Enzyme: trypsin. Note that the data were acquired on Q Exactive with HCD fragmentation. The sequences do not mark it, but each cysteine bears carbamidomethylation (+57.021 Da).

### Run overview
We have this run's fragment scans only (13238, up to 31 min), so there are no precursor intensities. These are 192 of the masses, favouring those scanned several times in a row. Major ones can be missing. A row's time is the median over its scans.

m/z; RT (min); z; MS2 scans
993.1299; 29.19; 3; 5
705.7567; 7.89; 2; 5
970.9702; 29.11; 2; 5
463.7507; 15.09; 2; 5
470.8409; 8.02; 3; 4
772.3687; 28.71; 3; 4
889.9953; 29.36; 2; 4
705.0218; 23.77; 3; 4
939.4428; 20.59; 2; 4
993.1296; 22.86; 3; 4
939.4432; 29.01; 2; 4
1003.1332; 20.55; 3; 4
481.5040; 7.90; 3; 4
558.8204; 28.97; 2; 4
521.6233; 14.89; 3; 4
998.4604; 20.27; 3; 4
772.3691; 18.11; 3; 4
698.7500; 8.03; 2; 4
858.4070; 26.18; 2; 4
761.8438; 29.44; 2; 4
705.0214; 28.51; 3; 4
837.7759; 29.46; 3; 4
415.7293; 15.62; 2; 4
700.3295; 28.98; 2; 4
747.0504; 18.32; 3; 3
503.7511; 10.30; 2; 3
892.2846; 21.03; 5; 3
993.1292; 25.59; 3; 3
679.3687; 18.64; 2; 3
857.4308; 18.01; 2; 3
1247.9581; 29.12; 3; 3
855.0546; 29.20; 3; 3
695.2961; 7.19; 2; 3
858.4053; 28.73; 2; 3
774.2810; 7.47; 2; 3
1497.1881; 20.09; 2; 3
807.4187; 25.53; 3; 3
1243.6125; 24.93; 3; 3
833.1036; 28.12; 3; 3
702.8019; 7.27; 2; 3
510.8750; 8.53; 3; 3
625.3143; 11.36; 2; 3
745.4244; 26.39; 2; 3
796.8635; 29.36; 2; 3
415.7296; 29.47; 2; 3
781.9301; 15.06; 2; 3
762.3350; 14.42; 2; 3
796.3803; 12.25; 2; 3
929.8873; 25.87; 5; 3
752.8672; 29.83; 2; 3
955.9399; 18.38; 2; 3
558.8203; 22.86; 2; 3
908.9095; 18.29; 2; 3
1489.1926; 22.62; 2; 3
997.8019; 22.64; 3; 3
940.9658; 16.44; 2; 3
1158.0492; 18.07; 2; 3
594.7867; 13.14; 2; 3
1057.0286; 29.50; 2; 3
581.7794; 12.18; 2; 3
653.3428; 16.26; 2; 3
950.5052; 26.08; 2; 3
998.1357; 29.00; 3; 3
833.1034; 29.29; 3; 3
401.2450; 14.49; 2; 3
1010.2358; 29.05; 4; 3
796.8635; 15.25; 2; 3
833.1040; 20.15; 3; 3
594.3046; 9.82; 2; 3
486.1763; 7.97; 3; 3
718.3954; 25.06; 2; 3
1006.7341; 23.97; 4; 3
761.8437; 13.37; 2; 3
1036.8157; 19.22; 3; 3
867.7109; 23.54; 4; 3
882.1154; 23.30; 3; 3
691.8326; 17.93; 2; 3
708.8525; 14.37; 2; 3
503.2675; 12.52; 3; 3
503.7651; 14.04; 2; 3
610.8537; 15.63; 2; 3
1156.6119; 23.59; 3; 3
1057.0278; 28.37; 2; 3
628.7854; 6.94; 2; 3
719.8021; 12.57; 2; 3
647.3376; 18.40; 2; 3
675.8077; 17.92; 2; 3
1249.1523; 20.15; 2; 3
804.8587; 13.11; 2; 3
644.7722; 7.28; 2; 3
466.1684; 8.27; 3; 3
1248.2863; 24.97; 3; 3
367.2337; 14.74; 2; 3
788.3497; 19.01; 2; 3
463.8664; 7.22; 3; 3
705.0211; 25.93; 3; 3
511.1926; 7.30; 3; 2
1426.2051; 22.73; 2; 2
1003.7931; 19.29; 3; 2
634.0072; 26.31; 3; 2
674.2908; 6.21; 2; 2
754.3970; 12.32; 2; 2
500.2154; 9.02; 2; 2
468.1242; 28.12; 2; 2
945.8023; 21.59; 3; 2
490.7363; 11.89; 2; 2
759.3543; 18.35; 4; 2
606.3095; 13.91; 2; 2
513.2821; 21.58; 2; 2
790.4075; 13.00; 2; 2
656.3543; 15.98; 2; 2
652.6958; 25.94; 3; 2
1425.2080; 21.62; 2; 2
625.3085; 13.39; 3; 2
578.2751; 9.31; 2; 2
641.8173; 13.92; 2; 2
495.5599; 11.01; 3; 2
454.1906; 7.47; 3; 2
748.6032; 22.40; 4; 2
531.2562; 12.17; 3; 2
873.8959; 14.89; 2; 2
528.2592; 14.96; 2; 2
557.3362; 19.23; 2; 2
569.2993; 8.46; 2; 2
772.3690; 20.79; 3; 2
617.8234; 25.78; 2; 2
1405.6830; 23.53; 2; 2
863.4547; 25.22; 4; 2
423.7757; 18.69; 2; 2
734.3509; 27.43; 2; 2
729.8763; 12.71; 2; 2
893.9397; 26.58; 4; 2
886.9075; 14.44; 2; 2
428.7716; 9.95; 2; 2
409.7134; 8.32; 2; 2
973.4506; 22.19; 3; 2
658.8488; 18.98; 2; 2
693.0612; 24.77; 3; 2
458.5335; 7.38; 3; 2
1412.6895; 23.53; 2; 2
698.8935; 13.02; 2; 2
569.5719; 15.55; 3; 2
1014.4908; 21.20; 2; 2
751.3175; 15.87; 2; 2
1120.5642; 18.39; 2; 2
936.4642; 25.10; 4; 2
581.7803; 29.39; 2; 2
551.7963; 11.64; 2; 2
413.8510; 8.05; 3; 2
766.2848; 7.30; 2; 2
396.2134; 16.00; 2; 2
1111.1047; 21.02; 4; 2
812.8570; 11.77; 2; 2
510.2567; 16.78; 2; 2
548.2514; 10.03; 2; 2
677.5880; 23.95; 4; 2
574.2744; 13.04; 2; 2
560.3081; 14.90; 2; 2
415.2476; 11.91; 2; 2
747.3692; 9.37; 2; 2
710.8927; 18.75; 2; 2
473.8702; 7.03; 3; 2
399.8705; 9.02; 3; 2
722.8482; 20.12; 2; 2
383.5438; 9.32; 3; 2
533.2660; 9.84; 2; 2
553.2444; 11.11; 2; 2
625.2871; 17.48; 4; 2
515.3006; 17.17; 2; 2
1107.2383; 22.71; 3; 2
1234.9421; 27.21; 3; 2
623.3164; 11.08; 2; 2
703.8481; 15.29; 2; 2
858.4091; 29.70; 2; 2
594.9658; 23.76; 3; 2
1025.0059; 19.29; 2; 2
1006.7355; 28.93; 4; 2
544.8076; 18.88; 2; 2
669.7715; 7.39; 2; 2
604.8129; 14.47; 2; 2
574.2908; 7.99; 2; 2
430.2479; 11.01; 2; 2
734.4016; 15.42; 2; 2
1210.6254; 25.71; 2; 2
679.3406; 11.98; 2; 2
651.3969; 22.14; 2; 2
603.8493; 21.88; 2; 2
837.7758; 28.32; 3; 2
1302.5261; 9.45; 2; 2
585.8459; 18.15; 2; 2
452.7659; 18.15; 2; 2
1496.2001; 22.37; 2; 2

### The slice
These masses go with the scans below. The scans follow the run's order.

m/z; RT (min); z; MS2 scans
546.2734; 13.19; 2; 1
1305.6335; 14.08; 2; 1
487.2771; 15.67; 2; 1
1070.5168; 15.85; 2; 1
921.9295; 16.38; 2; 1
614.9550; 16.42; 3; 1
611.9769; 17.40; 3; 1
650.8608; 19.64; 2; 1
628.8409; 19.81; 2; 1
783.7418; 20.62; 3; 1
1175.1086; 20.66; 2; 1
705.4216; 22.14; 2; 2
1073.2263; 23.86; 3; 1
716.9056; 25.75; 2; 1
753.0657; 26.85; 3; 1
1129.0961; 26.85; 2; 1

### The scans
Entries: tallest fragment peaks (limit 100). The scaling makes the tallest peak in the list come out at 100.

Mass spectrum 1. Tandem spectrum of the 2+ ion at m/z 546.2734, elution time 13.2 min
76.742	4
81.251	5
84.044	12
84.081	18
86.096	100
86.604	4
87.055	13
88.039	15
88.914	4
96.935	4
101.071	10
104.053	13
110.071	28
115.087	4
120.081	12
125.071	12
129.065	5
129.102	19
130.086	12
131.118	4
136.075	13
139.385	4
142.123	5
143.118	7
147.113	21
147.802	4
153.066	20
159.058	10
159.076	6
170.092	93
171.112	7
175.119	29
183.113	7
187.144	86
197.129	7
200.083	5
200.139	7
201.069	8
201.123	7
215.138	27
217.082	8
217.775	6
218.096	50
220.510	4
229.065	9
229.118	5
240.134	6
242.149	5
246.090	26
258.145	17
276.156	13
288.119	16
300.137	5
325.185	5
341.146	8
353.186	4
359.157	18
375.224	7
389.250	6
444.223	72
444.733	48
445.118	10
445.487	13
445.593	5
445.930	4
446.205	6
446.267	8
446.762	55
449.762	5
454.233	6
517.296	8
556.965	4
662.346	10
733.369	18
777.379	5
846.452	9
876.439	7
Proposed peptide: NMLSEAAVEK [0.99]
Assignments:
86.096,Imm-L/I
218.096,a2
246.090,b2
147.113,y1
129.102,y1-H2O
733.369,y7
359.157,int SEAA
84.081,Imm-K-NH3
258.145,y2-H2O
288.119,int SEA
276.156,y2
87.055,a1
104.053,Imm-M
130.086,y1-NH3
84.044,Imm-E-H2O
229.065,b2-NH3
846.452,y8
446.267,y4
517.296,y5
375.224,y3
446.205,b4
242.149,int AAV

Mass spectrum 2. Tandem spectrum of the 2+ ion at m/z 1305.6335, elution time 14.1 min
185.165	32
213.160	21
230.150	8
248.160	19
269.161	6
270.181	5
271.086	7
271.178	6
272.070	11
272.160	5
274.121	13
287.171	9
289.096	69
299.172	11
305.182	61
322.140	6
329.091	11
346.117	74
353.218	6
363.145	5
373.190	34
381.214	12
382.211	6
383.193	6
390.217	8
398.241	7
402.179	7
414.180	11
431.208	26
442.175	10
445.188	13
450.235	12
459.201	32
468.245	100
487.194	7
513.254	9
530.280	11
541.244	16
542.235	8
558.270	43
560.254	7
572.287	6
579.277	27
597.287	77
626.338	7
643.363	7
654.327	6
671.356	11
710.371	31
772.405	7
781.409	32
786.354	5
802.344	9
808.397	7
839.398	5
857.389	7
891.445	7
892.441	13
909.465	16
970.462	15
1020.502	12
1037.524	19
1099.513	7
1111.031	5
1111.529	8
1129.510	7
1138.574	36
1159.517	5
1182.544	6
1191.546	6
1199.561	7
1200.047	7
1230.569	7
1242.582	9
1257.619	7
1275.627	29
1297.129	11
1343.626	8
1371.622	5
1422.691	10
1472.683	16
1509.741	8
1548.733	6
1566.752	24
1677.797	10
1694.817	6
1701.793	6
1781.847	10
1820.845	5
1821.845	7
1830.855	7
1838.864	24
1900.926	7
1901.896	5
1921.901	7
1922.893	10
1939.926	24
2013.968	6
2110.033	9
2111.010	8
Proposed peptide: VICQGITGSQGSFHTQQAIEYGTK [0.99]
Assignments:
468.245,y4
597.287,y5
346.117,int CQG
289.096,int CQ
305.182,y3
558.270,b5
1138.574,y10
373.190,b3
185.165,a2
459.201,int ICQG
781.409,y7
710.371,y6
1275.627,y11
579.277,y5-H2O
1939.926,y18
1566.752,y14
1838.864,y17
213.160,b2
1037.524,y9
248.160,y2
909.465,y8
541.244,b5-NH3
1472.683,b14
970.462,y18 2+
892.441,y8-NH3
274.121,int IC
1020.502,y9-NH3
450.235,y4-H2O
671.356,b6
299.172,int QGI
1297.129,p-NH3 2+
1422.691,y12
1781.847,y16
1677.797,y15-NH3
1922.893,y18-NH3
287.171,y3-H2O
2110.033,y20
230.150,y2-H2O
1509.741,y13
1111.529,y21-NH3 2+ 13C
643.363,a6
1921.901,y18-H2O
402.179,int ICQ
891.445,y8-H2O
1257.619,y11-H2O
1199.561,y22 2+
772.405,b7
1821.845,y17-NH3
1694.817,y15
322.140,int YGT
2013.968,b19
1548.733,y14-H2O
1701.793,b16
654.327,b6-NH3
272.160,int GIT
1820.845,y17-H2O
1111.031,y21-NH3 2+
839.398,y15-NH3 2+

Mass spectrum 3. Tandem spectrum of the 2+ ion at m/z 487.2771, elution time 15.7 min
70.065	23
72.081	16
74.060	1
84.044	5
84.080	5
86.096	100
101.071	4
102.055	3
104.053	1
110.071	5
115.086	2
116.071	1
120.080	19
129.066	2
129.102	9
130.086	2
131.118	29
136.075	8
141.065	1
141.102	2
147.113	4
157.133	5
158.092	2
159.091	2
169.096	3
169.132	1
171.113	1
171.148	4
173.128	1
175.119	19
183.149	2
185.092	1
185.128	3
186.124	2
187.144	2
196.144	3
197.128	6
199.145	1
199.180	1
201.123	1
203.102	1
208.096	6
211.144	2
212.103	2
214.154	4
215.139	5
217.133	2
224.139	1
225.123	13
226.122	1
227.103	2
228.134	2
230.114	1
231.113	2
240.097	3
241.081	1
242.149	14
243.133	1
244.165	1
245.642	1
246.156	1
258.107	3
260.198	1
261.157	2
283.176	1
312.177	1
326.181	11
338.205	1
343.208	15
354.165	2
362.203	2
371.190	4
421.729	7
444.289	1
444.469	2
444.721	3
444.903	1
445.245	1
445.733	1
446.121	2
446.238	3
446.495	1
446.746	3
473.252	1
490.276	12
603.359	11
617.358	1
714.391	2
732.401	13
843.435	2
Proposed peptide: LQEIFPAR [0.99]
Assignments:
86.096,Imm-L/I
70.065,Imm-P
175.119,y1
120.080,Imm-F
343.208,y3
242.149,b2
225.123,b2-NH3
732.401,y6
490.276,y4
326.181,y3-NH3
603.359,y5
421.729,y7-H2O 2+
84.044,Imm-E-H2O
215.139,int EI-CO
371.190,b3
214.154,a2
101.071,Imm-Q
169.096,int PA
102.055,Imm-E
240.097,int QE-H2O
258.107,int QE
261.157,int IF
158.092,y1-NH3
141.102,int PA-CO
843.435,y7-NH3
714.391,y6-H2O
354.165,b3-NH3
243.133,int EI
230.114,int QE-CO
224.139,b2-H2O
246.156,y2
473.252,y4-NH3
245.642,y4 2+

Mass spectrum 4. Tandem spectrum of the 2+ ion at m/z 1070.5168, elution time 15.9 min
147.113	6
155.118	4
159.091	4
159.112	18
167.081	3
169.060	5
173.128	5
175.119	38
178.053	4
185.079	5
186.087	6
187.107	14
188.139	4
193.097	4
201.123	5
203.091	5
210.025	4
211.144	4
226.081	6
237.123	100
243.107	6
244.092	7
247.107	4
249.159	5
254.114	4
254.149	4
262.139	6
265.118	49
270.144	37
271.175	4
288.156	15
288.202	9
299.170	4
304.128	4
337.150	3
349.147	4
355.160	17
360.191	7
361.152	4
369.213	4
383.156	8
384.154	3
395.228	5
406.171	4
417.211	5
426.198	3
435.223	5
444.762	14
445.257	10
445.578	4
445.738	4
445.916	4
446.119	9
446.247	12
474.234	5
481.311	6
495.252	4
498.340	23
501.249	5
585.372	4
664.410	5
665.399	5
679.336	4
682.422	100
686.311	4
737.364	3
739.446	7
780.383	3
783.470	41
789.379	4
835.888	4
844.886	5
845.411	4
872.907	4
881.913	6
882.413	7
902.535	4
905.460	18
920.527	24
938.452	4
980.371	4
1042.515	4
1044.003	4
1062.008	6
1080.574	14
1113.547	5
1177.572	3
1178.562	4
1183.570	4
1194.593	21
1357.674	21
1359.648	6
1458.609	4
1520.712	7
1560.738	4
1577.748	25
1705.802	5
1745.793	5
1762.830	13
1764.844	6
Proposed peptide: TYIGQGYYNCHTPSPILR [0.99]
Assignments:
237.123,a2
682.422,y6
265.118,b2
783.470,y7
175.119,y1
1577.748,y13
920.527,y8
498.340,y4
1357.674,y11
1194.593,y10
1762.830,y15
288.202,y2
360.191,b3-H2O
882.413,y15 2+ 13C
481.311,y4-NH3
243.107,int GQG
1062.008,p-NH3 2+
881.913,y15 2+
186.087,int GQ
665.399,y6-NH3
1745.793,y15-NH3
435.223,b4
664.410,y6-H2O
417.211,b4-H2O
1705.802,y14
395.228,int PSPI
844.886,y14-NH3 2+
211.144,int PI
1458.609,b12
271.175,y2-NH3
247.107,b2-H2O
789.379,y13 2+
679.336,y11 2+
585.372,y5
299.170,int IGQ
938.452,y16 2+
406.171,int GQGY
872.907,y15-H2O 2+
349.147,int QGY
384.154,int GYY
1177.572,y10-NH3

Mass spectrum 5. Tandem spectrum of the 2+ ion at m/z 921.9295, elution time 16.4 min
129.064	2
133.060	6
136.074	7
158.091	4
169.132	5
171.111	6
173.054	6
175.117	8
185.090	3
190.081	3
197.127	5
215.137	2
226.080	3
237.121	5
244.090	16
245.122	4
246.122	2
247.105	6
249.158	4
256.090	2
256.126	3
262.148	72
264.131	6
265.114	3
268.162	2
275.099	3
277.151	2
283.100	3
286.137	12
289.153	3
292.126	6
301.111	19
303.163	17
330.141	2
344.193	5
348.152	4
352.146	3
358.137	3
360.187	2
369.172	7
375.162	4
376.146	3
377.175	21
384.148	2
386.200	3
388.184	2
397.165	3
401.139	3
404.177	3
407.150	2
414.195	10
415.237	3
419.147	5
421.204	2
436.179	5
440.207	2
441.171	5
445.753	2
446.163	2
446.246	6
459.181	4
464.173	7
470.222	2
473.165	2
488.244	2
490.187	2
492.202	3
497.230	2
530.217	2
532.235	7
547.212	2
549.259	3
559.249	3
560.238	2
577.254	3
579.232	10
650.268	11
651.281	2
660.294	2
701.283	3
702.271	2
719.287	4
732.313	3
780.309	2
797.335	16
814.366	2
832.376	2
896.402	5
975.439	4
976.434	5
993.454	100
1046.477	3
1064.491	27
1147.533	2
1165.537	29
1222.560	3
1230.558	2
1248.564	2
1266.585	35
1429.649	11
Proposed peptide: no confident match

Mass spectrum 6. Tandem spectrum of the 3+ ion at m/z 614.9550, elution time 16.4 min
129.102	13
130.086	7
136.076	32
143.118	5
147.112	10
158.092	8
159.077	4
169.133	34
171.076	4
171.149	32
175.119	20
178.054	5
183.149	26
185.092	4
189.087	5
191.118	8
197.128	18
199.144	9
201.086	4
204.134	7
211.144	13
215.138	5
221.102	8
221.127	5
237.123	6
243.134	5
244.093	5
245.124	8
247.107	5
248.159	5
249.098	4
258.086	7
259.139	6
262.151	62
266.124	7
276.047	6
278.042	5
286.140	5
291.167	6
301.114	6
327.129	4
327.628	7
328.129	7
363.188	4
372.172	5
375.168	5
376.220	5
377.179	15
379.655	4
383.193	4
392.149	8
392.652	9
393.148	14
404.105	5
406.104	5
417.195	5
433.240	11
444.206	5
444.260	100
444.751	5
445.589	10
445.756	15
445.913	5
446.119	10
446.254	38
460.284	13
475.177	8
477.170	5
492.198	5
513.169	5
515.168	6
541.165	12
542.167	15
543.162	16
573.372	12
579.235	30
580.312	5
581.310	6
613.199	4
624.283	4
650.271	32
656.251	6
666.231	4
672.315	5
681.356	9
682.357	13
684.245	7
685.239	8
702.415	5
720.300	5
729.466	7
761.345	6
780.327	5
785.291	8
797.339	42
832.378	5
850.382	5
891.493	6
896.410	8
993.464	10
Proposed peptide: no reliable match

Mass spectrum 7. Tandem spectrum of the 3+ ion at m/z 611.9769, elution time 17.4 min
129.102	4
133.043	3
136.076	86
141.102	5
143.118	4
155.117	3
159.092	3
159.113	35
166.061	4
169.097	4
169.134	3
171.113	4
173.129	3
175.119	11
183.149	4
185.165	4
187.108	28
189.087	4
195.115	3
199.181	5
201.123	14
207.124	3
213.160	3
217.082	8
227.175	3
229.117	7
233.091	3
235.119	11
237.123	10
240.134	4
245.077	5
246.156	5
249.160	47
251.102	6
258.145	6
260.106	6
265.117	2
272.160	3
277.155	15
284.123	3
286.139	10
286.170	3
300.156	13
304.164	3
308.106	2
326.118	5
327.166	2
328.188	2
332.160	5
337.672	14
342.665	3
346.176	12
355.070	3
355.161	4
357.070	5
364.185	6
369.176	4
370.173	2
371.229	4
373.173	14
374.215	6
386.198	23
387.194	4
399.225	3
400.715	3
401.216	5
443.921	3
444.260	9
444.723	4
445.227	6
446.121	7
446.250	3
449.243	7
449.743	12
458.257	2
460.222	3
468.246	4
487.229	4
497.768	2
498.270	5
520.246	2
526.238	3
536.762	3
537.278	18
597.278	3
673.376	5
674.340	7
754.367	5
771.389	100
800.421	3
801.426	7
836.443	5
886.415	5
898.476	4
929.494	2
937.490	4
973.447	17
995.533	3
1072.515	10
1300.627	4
Proposed peptide: IYSVADIVSDPHYQAR [0.99]
Assignments:
771.389,y6
136.076,Imm-Y
249.160,a2
159.113,int SV-CO
187.108,int SV
386.198,y6 2+
537.278,y4
973.447,y8
277.155,b2
337.672,y5 2+
201.123,int DI-CO
373.173,int SVAD
300.156,int ADI
346.176,b3-H2O
175.119,y1
235.119,int PH
286.139,int VAD
1072.515,y9
229.117,int DI
674.340,y5
374.215,y3
251.102,int YS
258.145,int SVA
364.185,b3
886.415,y7
754.367,y6-NH3
246.156,y2
487.229,y8 2+
169.097,int SV-H2O
185.165,int IV-CO
143.118,int VA-CO
171.113,int VA
240.134,int SVA-H2O
1300.627,y11
213.160,int IV
597.278,int PHYQA
233.091,int YS-H2O
399.225,int VADI
207.124,int PH-CO
526.238,int PHYQ
536.762,y9 2+
520.246,y4-NH3
328.188,int DIV

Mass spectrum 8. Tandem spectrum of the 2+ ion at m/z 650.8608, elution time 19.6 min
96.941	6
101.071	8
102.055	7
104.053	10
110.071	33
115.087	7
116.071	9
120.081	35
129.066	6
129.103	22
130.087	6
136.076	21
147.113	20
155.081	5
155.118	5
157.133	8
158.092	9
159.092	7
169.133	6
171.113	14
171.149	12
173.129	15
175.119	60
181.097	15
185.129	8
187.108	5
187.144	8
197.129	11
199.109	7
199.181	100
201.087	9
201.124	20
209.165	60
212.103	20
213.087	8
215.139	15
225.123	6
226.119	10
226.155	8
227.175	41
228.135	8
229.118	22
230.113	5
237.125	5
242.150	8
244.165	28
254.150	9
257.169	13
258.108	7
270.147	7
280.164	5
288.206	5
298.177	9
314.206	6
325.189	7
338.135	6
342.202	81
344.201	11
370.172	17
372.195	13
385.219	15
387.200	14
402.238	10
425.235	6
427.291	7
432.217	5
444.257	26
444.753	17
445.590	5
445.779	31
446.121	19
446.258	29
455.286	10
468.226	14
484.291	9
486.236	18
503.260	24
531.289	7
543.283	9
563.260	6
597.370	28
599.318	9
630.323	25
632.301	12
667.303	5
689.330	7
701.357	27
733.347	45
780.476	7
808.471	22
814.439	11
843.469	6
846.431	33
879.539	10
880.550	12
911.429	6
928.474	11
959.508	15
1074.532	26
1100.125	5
Proposed peptide: LIDLLTEAQER [0.99]
Assignments:
199.181,a2
342.202,b3
175.119,y1
209.165,b2-H2O
733.347,y6
227.175,b2
846.431,y7
1074.532,y9
503.260,y4
486.236,y4-NH3
959.508,y8
632.301,y5
455.286,b4
158.092,y1-NH3
101.071,Imm-Q
102.055,Imm-E
427.291,a4
314.206,a3
432.217,y3

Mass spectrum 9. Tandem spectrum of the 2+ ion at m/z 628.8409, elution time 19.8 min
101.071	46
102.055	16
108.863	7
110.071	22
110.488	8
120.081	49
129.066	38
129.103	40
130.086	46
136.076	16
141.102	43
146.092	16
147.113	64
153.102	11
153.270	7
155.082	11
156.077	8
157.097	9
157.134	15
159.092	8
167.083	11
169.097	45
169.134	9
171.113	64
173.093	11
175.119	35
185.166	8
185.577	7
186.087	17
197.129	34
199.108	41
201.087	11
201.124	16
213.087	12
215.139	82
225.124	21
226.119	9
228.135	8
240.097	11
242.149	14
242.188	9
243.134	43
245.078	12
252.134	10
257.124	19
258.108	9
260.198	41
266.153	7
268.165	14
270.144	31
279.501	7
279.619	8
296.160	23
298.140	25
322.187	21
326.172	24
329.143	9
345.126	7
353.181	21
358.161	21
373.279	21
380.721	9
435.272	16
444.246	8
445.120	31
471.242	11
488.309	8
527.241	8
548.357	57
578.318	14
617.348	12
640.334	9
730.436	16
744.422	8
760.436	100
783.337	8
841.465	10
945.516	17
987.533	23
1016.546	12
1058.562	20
Proposed peptide: TPAEQLEDILK [0.99]
Assignments:
147.113,y1
171.113,a2
101.071,Imm-Q
130.086,y1-NH3
199.108,b2
260.198,y2
129.103,y1-H2O
270.144,b3
298.140,int PAE
987.533,y8
373.279,y3
358.161,int LED
1058.562,y9
730.436,y6
102.055,Imm-E
242.149,a3
578.318,y10 2+
617.348,y5
841.465,y7-NH3
252.134,b3-H2O
640.334,b6
242.188,y2-H2O
329.143,int AEQ
527.241,b5
488.309,y4

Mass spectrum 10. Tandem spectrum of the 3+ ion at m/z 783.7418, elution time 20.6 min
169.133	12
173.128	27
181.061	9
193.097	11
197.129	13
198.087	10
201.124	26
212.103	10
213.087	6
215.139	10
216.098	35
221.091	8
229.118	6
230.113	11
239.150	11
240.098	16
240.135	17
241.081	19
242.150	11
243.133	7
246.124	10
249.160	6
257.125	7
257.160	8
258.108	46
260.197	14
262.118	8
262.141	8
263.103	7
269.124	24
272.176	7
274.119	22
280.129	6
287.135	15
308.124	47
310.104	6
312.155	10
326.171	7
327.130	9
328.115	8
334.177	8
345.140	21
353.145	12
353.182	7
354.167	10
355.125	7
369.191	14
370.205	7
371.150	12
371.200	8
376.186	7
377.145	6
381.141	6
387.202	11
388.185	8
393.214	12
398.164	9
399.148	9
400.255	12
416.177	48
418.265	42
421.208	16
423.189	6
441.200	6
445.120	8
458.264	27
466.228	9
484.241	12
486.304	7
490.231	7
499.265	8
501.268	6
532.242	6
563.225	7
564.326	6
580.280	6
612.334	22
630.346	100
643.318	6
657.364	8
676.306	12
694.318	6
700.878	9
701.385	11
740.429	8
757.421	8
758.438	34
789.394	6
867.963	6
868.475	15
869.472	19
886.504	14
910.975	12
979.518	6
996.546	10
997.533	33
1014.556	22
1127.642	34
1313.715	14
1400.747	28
Proposed peptide: ASQEISGYLSWLQQKPDGTIK [0.99]
Assignments:
630.346,y6
416.177,b4
308.124,int SGY
258.108,int QE
418.265,y4
216.098,int SQ
1127.642,y10
758.438,y7
997.533,y9-NH3
1400.747,y12
201.124,y4-NH3 2+
269.124,b3-H2O
1014.556,y9
612.334,y6-H2O
274.119,int SW
345.140,int SQE
869.472,y8-NH3
240.098,int QE-H2O
421.208,int ISGY
287.135,b3
886.504,y8
369.191,int LSW-H2O
260.197,y2
1313.715,y11
197.129,int TI-H2O
484.241,int PDGTI
400.255,y4-H2O
910.975,y16 2+
230.113,int QE-CO
193.097,int GY-CO
242.150,int LQ
387.202,int LSW
701.385,y12 2+ 13C
215.139,int TI
996.546,y9-H2O
246.124,int SW-CO
198.087,int SQ-H2O
700.878,y12 2+
398.164,b4-H2O
399.148,b4-NH3
327.130,int SQE-H2O
657.364,y11 2+
221.091,int GY
757.421,y13 2+
499.265,y9-NH3 2+
257.160,int QK
740.429,y7-H2O
388.185,a4
334.177,int GYL
370.205,int LQQ
243.133,int EI
257.125,int QQ
213.087,int PD
564.326,y10 2+

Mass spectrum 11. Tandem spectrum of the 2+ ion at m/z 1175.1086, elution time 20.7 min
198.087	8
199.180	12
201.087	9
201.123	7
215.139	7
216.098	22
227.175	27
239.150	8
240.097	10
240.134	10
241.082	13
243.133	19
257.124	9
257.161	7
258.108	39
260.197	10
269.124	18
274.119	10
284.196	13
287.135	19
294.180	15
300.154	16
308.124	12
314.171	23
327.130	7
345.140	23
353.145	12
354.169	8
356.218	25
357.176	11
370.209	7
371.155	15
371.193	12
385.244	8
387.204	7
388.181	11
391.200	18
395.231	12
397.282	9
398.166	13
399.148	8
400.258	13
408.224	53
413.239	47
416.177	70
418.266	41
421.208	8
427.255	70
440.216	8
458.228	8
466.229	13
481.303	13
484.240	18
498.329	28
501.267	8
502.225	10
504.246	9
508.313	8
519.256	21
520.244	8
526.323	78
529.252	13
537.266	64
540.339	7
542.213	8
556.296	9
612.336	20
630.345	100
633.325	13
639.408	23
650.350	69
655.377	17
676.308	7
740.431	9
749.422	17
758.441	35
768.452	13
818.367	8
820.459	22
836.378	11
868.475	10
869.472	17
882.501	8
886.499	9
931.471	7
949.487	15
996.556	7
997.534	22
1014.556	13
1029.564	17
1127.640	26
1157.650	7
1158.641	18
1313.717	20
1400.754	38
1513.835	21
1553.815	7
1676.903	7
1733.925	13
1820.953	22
The same neutral mass as scan 10, in a different charge state and at about the same time. Shared peaks include scan 10's y4, y6, y7, y8, y9, y10, y11 and y12.
Proposed peptide: ASQEISGYLSWLQQKPDGTIK [0.99]
Assignments:
630.345,y6
416.177,b4
418.266,y4
1400.754,y12
758.441,y7
1127.640,y10
345.140,int SQE
997.534,y9-NH3
1820.953,y16
1513.835,y13
1313.717,y11
612.336,y6-H2O
287.135,b3
484.240,int PDGTI
269.124,b3-H2O
869.472,y8-NH3
371.155,int PDGT
1014.556,y9
1733.925,y15
400.258,y4-H2O
398.166,b4-H2O
371.193,int QEI
308.124,int SGY
836.378,b8
388.181,a4
260.197,y2
740.431,y7-H2O
886.499,y8
818.367,b8-H2O
421.208,int ISGY
399.148,b4-NH3
1676.903,y14
327.130,int SQE-H2O
370.209,int LQQ
387.204,int LSW

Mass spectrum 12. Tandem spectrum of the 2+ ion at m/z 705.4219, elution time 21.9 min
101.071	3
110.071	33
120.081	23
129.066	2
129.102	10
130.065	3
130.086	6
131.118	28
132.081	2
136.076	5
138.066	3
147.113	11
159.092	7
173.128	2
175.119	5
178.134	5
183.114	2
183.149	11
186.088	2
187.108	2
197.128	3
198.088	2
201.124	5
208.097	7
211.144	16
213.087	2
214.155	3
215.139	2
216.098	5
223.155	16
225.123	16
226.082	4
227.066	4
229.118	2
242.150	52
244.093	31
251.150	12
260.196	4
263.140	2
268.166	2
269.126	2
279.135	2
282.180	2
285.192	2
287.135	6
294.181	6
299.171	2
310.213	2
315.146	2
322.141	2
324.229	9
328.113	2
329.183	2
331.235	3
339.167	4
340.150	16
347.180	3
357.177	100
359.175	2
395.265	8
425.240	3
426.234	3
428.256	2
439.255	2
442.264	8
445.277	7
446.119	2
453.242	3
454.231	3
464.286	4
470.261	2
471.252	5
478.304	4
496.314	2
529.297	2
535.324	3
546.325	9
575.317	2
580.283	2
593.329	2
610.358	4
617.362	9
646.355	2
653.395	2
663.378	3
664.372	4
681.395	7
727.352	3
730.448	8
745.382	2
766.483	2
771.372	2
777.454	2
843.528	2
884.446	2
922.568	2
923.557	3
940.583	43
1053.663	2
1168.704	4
Proposed peptide: LQDIPLLATNALK [0.99]
Assignments:
357.177,b3
242.150,b2
940.583,y9
244.093,int QD
225.123,b2-NH3
211.144,int IP
340.150,b3-NH3
147.113,y1
183.149,int IP-CO
129.102,y1-H2O
617.362,y6
546.325,y5
324.229,int IPL
442.264,a4
395.265,int PLLA
730.448,y7
445.277,y4
130.086,y1-NH3
287.135,int ATN
216.098,int TN
201.124,int DI-CO
610.358,int PLLATN
339.167,b3-H2O
260.196,y2
1168.704,y11
101.071,Imm-Q
923.557,y9-NH3
454.231,int QDIP
214.155,a2
663.378,b6-NH3
331.235,y3
843.528,y8
269.126,int ATN-H2O
329.183,a3
229.118,int DI
186.088,int NA
198.088,int TN-H2O
496.314,int PLLAT
1053.663,y10
922.568,y9-H2O
529.297,y5-NH3
470.261,b4
439.255,int DIPL
299.171,int NAL

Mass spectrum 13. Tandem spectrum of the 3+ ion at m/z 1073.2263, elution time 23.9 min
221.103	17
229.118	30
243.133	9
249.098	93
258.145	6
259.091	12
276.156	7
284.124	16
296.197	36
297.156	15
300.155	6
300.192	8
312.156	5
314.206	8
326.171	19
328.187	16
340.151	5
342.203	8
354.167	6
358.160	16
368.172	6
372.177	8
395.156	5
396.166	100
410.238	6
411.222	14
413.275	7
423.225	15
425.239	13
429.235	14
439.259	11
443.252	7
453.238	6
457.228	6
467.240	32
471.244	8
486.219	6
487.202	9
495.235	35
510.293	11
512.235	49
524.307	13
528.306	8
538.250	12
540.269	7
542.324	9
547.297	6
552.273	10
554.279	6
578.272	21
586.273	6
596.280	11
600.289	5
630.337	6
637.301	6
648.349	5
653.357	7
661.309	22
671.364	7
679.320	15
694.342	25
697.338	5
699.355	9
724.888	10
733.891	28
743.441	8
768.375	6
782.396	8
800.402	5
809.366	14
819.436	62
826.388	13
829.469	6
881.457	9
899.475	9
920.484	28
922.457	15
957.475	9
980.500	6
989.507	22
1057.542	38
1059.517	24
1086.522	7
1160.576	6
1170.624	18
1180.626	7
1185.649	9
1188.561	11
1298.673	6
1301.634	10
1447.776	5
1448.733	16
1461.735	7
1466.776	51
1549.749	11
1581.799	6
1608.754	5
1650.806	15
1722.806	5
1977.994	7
Proposed peptide: ITVVEVEEIVEPGELDPAQIHTPGIYVDR [0.90]
Assignments:
819.436,y7
1466.776,y13
512.235,int PGELD
1057.542,y9
296.197,b3-H2O
920.484,y8
733.891,y13 2+
989.507,y18 2+
326.171,int VEP
1170.624,y10
328.187,int VVE
284.124,int EPG
358.160,int EVE
297.156,int PAQ
429.235,int TVVE
524.307,b5-H2O
724.888,y13-H2O 2+
552.273,y4
542.324,b5
487.202,int EVEE
899.475,b8
881.457,b8-H2O
314.206,b3
471.244,int VEEI
782.396,y14-H2O 2+
300.192,int TVV
342.203,int EIV
372.177,int EEI
1977.994,y18
413.275,b4
300.155,int GEL
980.500,y18-H2O 2+
410.238,int PAQI
354.167,int EEI-H2O
1298.673,y11
1581.799,y14
457.228,int VEVE
547.297,int PAQIH
648.349,int PAQIHT
340.151,int EVE-H2O

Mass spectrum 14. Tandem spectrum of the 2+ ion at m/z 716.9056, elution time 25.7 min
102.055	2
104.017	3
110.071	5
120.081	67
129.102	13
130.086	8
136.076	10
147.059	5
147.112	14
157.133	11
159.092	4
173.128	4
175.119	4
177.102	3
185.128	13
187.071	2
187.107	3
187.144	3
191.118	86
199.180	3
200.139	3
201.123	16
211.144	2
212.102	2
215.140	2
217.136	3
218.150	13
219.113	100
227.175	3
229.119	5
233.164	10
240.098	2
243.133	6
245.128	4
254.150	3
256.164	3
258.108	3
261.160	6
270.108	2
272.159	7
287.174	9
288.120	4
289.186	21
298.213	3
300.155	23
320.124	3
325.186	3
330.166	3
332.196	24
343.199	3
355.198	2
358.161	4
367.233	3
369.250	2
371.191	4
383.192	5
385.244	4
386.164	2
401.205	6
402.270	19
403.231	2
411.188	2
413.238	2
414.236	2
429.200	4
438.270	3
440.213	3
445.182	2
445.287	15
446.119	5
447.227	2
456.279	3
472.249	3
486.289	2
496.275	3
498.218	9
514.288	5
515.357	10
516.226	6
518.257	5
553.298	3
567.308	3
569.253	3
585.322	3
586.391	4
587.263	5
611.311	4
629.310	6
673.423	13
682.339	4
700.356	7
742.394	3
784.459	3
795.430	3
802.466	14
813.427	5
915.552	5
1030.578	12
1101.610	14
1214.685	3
Proposed peptide: AFIADLESALLAAK [0.99]
Assignments:
219.113,b2
191.118,a2
120.081,Imm-F
332.196,b3
300.155,int IAD
289.186,y3
402.270,y4
201.123,y2-NH3
1101.610,y11
147.112,y1
802.466,y8
218.150,y2
185.128,int IA
673.423,y7
129.102,y1-H2O
1030.578,y10
157.133,int IA-CO
233.164,int FI-CO
515.357,y5
130.086,y1-NH3
272.159,y3-NH3
243.133,int LE
401.205,int LESA
261.160,int FI
229.119,int DL
915.552,y9
518.257,b5
358.161,int DLE
586.391,y6
385.244,y4-NH3
288.120,int ESA
429.200,int ADLE
227.175,int LL
256.164,int LAA
298.213,int ALL
199.180,int LL-CO
200.139,y2-H2O
330.166,int LES
784.459,y8-H2O
215.140,int LE-CO
270.108,int ESA-H2O
187.071,int AD
102.055,Imm-E
413.238,int IADL
369.250,int ALLA
403.231,b4

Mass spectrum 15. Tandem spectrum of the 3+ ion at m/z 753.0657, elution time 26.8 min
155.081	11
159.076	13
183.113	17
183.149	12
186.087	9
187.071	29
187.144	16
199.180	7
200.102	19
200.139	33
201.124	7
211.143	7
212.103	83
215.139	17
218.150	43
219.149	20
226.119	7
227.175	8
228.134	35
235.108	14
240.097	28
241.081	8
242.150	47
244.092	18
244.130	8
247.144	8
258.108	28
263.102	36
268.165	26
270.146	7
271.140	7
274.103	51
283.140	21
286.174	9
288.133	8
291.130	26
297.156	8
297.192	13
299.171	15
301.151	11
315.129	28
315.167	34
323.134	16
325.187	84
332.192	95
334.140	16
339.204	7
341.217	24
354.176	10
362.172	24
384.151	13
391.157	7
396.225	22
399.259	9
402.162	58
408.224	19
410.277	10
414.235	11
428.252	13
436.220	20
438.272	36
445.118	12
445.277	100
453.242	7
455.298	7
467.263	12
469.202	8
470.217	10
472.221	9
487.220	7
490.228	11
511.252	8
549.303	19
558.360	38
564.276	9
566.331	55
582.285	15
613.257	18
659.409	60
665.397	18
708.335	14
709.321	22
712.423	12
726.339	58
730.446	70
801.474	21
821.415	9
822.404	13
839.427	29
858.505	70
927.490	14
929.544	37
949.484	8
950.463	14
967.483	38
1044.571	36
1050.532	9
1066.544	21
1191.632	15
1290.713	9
Proposed peptide: SGEQPNILQVFDAGAATIINAK [0.99]
Assignments:
445.277,y4
332.192,y3
325.187,int PNI
212.103,int PN
858.505,y9
730.446,y7
659.409,y6
402.162,b4
726.339,b7
566.331,int PNILQ
274.103,b3
242.150,int LQ
218.150,y2
558.360,y5
967.483,b9
929.544,y10
1044.571,y11
438.272,int PNIL
263.102,int FD
228.134,int NI
315.167,y3-NH3
200.139,y2-H2O
839.427,b8
187.071,int GE
258.108,int EQ
315.129,int GEQ
240.097,int EQ-H2O
268.165,int ATI-H2O
362.172,int VFD
341.217,int NIL
709.321,b7-NH3
801.474,y8
1066.544,b10
219.149,int VF-CO
200.102,int AGA
665.397,int PNILQV
613.257,b6
244.092,int DAG
215.139,int TI
187.144,int TI-CO
334.140,int FDA
1191.632,y12
299.171,int INA
708.335,b7-H2O
235.108,int FD-CO
950.463,b9-NH3
428.252,y4-NH3
159.076,int GE-CO
822.404,b8-NH3
384.151,b4-H2O
490.228,int QVFD
301.151,int GAAT
821.415,b8-H2O
1290.713,y13
286.174,int ATI
399.259,int ATII
186.087,int NA
247.144,int VF
949.484,b9-H2O
244.130,int AAT
469.202,int EQPN
227.175,int IL
271.140,int AGAA
199.180,int IL-CO
201.124,y2-NH3
226.119,int QP

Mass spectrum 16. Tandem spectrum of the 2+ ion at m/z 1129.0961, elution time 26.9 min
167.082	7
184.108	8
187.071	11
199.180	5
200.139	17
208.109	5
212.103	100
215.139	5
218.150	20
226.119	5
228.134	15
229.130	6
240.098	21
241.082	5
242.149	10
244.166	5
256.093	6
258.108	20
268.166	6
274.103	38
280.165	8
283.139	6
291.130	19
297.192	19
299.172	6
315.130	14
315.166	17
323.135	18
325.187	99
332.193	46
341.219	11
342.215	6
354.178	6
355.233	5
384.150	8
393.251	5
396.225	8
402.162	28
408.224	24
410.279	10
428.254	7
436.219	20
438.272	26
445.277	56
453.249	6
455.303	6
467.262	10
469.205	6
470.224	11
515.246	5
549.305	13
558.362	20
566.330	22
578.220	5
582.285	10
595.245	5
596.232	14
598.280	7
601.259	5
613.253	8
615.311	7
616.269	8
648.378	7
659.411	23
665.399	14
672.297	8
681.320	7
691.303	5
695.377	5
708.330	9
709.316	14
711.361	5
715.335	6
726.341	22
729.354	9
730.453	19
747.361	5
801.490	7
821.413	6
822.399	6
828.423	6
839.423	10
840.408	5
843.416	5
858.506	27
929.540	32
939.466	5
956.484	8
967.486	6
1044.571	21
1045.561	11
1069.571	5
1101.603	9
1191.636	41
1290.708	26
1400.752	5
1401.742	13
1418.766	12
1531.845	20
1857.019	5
The same neutral mass as scan 15, in a different charge state and at about the same time. The peaks in common include that scan's y6, y7, y8, y9, y10, y11, y12 and y13.
Proposed peptide: SGEQPNILQVFDAGAATIINAK [0.99]
Assignments:
212.103,int PN
325.187,int PNI
445.277,y4
332.193,y3
1191.636,y12
274.103,b3
929.540,y10
402.162,b4
858.506,y9
1290.708,y13
438.272,int PNIL
659.411,y6
566.330,int PNILQ
726.341,b7
240.098,int EQ-H2O
1044.571,y11
1531.845,y15
258.108,int EQ
558.362,y5
218.150,y2
730.453,y7
200.139,y2-H2O
315.166,y3-NH3
228.134,int NI
315.130,int GEQ
709.316,b7-NH3
665.399,int PNILQV
596.232,b6-NH3
1401.742,y14-NH3
1418.766,y14
187.071,int GE
341.219,int NIL
242.149,int LQ
839.423,b8
708.330,b7-H2O
613.253,b6
184.108,int PN-CO
384.150,b4-H2O
801.490,y8
428.254,y4-NH3
469.205,int EQPN
822.399,b8-NH3
299.172,int INA
256.093,b3-H2O
967.486,b9
821.413,b8-H2O
453.249,int QPNI
355.233,int ILQ
595.245,b6-H2O
1400.752,y14-H2O
226.119,int QP
215.139,int TI

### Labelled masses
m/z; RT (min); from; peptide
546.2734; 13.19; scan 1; NMLSEAAVEK
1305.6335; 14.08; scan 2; VICQGITGSQGSFHTQQAIEYGTK
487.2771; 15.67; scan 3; LQEIFPAR
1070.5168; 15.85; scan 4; TYIGQGYYNCHTPSPILR
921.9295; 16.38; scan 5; no label
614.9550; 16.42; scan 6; no label
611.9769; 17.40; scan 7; IYSVADIVSDPHYQAR
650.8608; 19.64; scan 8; LIDLLTEAQER
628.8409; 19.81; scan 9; TPAEQLEDILK
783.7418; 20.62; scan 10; ASQEISGYLSWLQQKPDGTIK
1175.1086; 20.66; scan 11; ASQEISGYLSWLQQKPDGTIK
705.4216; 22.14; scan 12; LQDIPLLATNALK
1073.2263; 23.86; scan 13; ITVVEVEEIVEPGELDPAQIHTPGIYVDR
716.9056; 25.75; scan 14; AFIADLESALLAAK
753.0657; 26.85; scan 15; SGEQPNILQVFDAGAATIINAK
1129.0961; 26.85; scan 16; SGEQPNILQVFDAGAATIINAK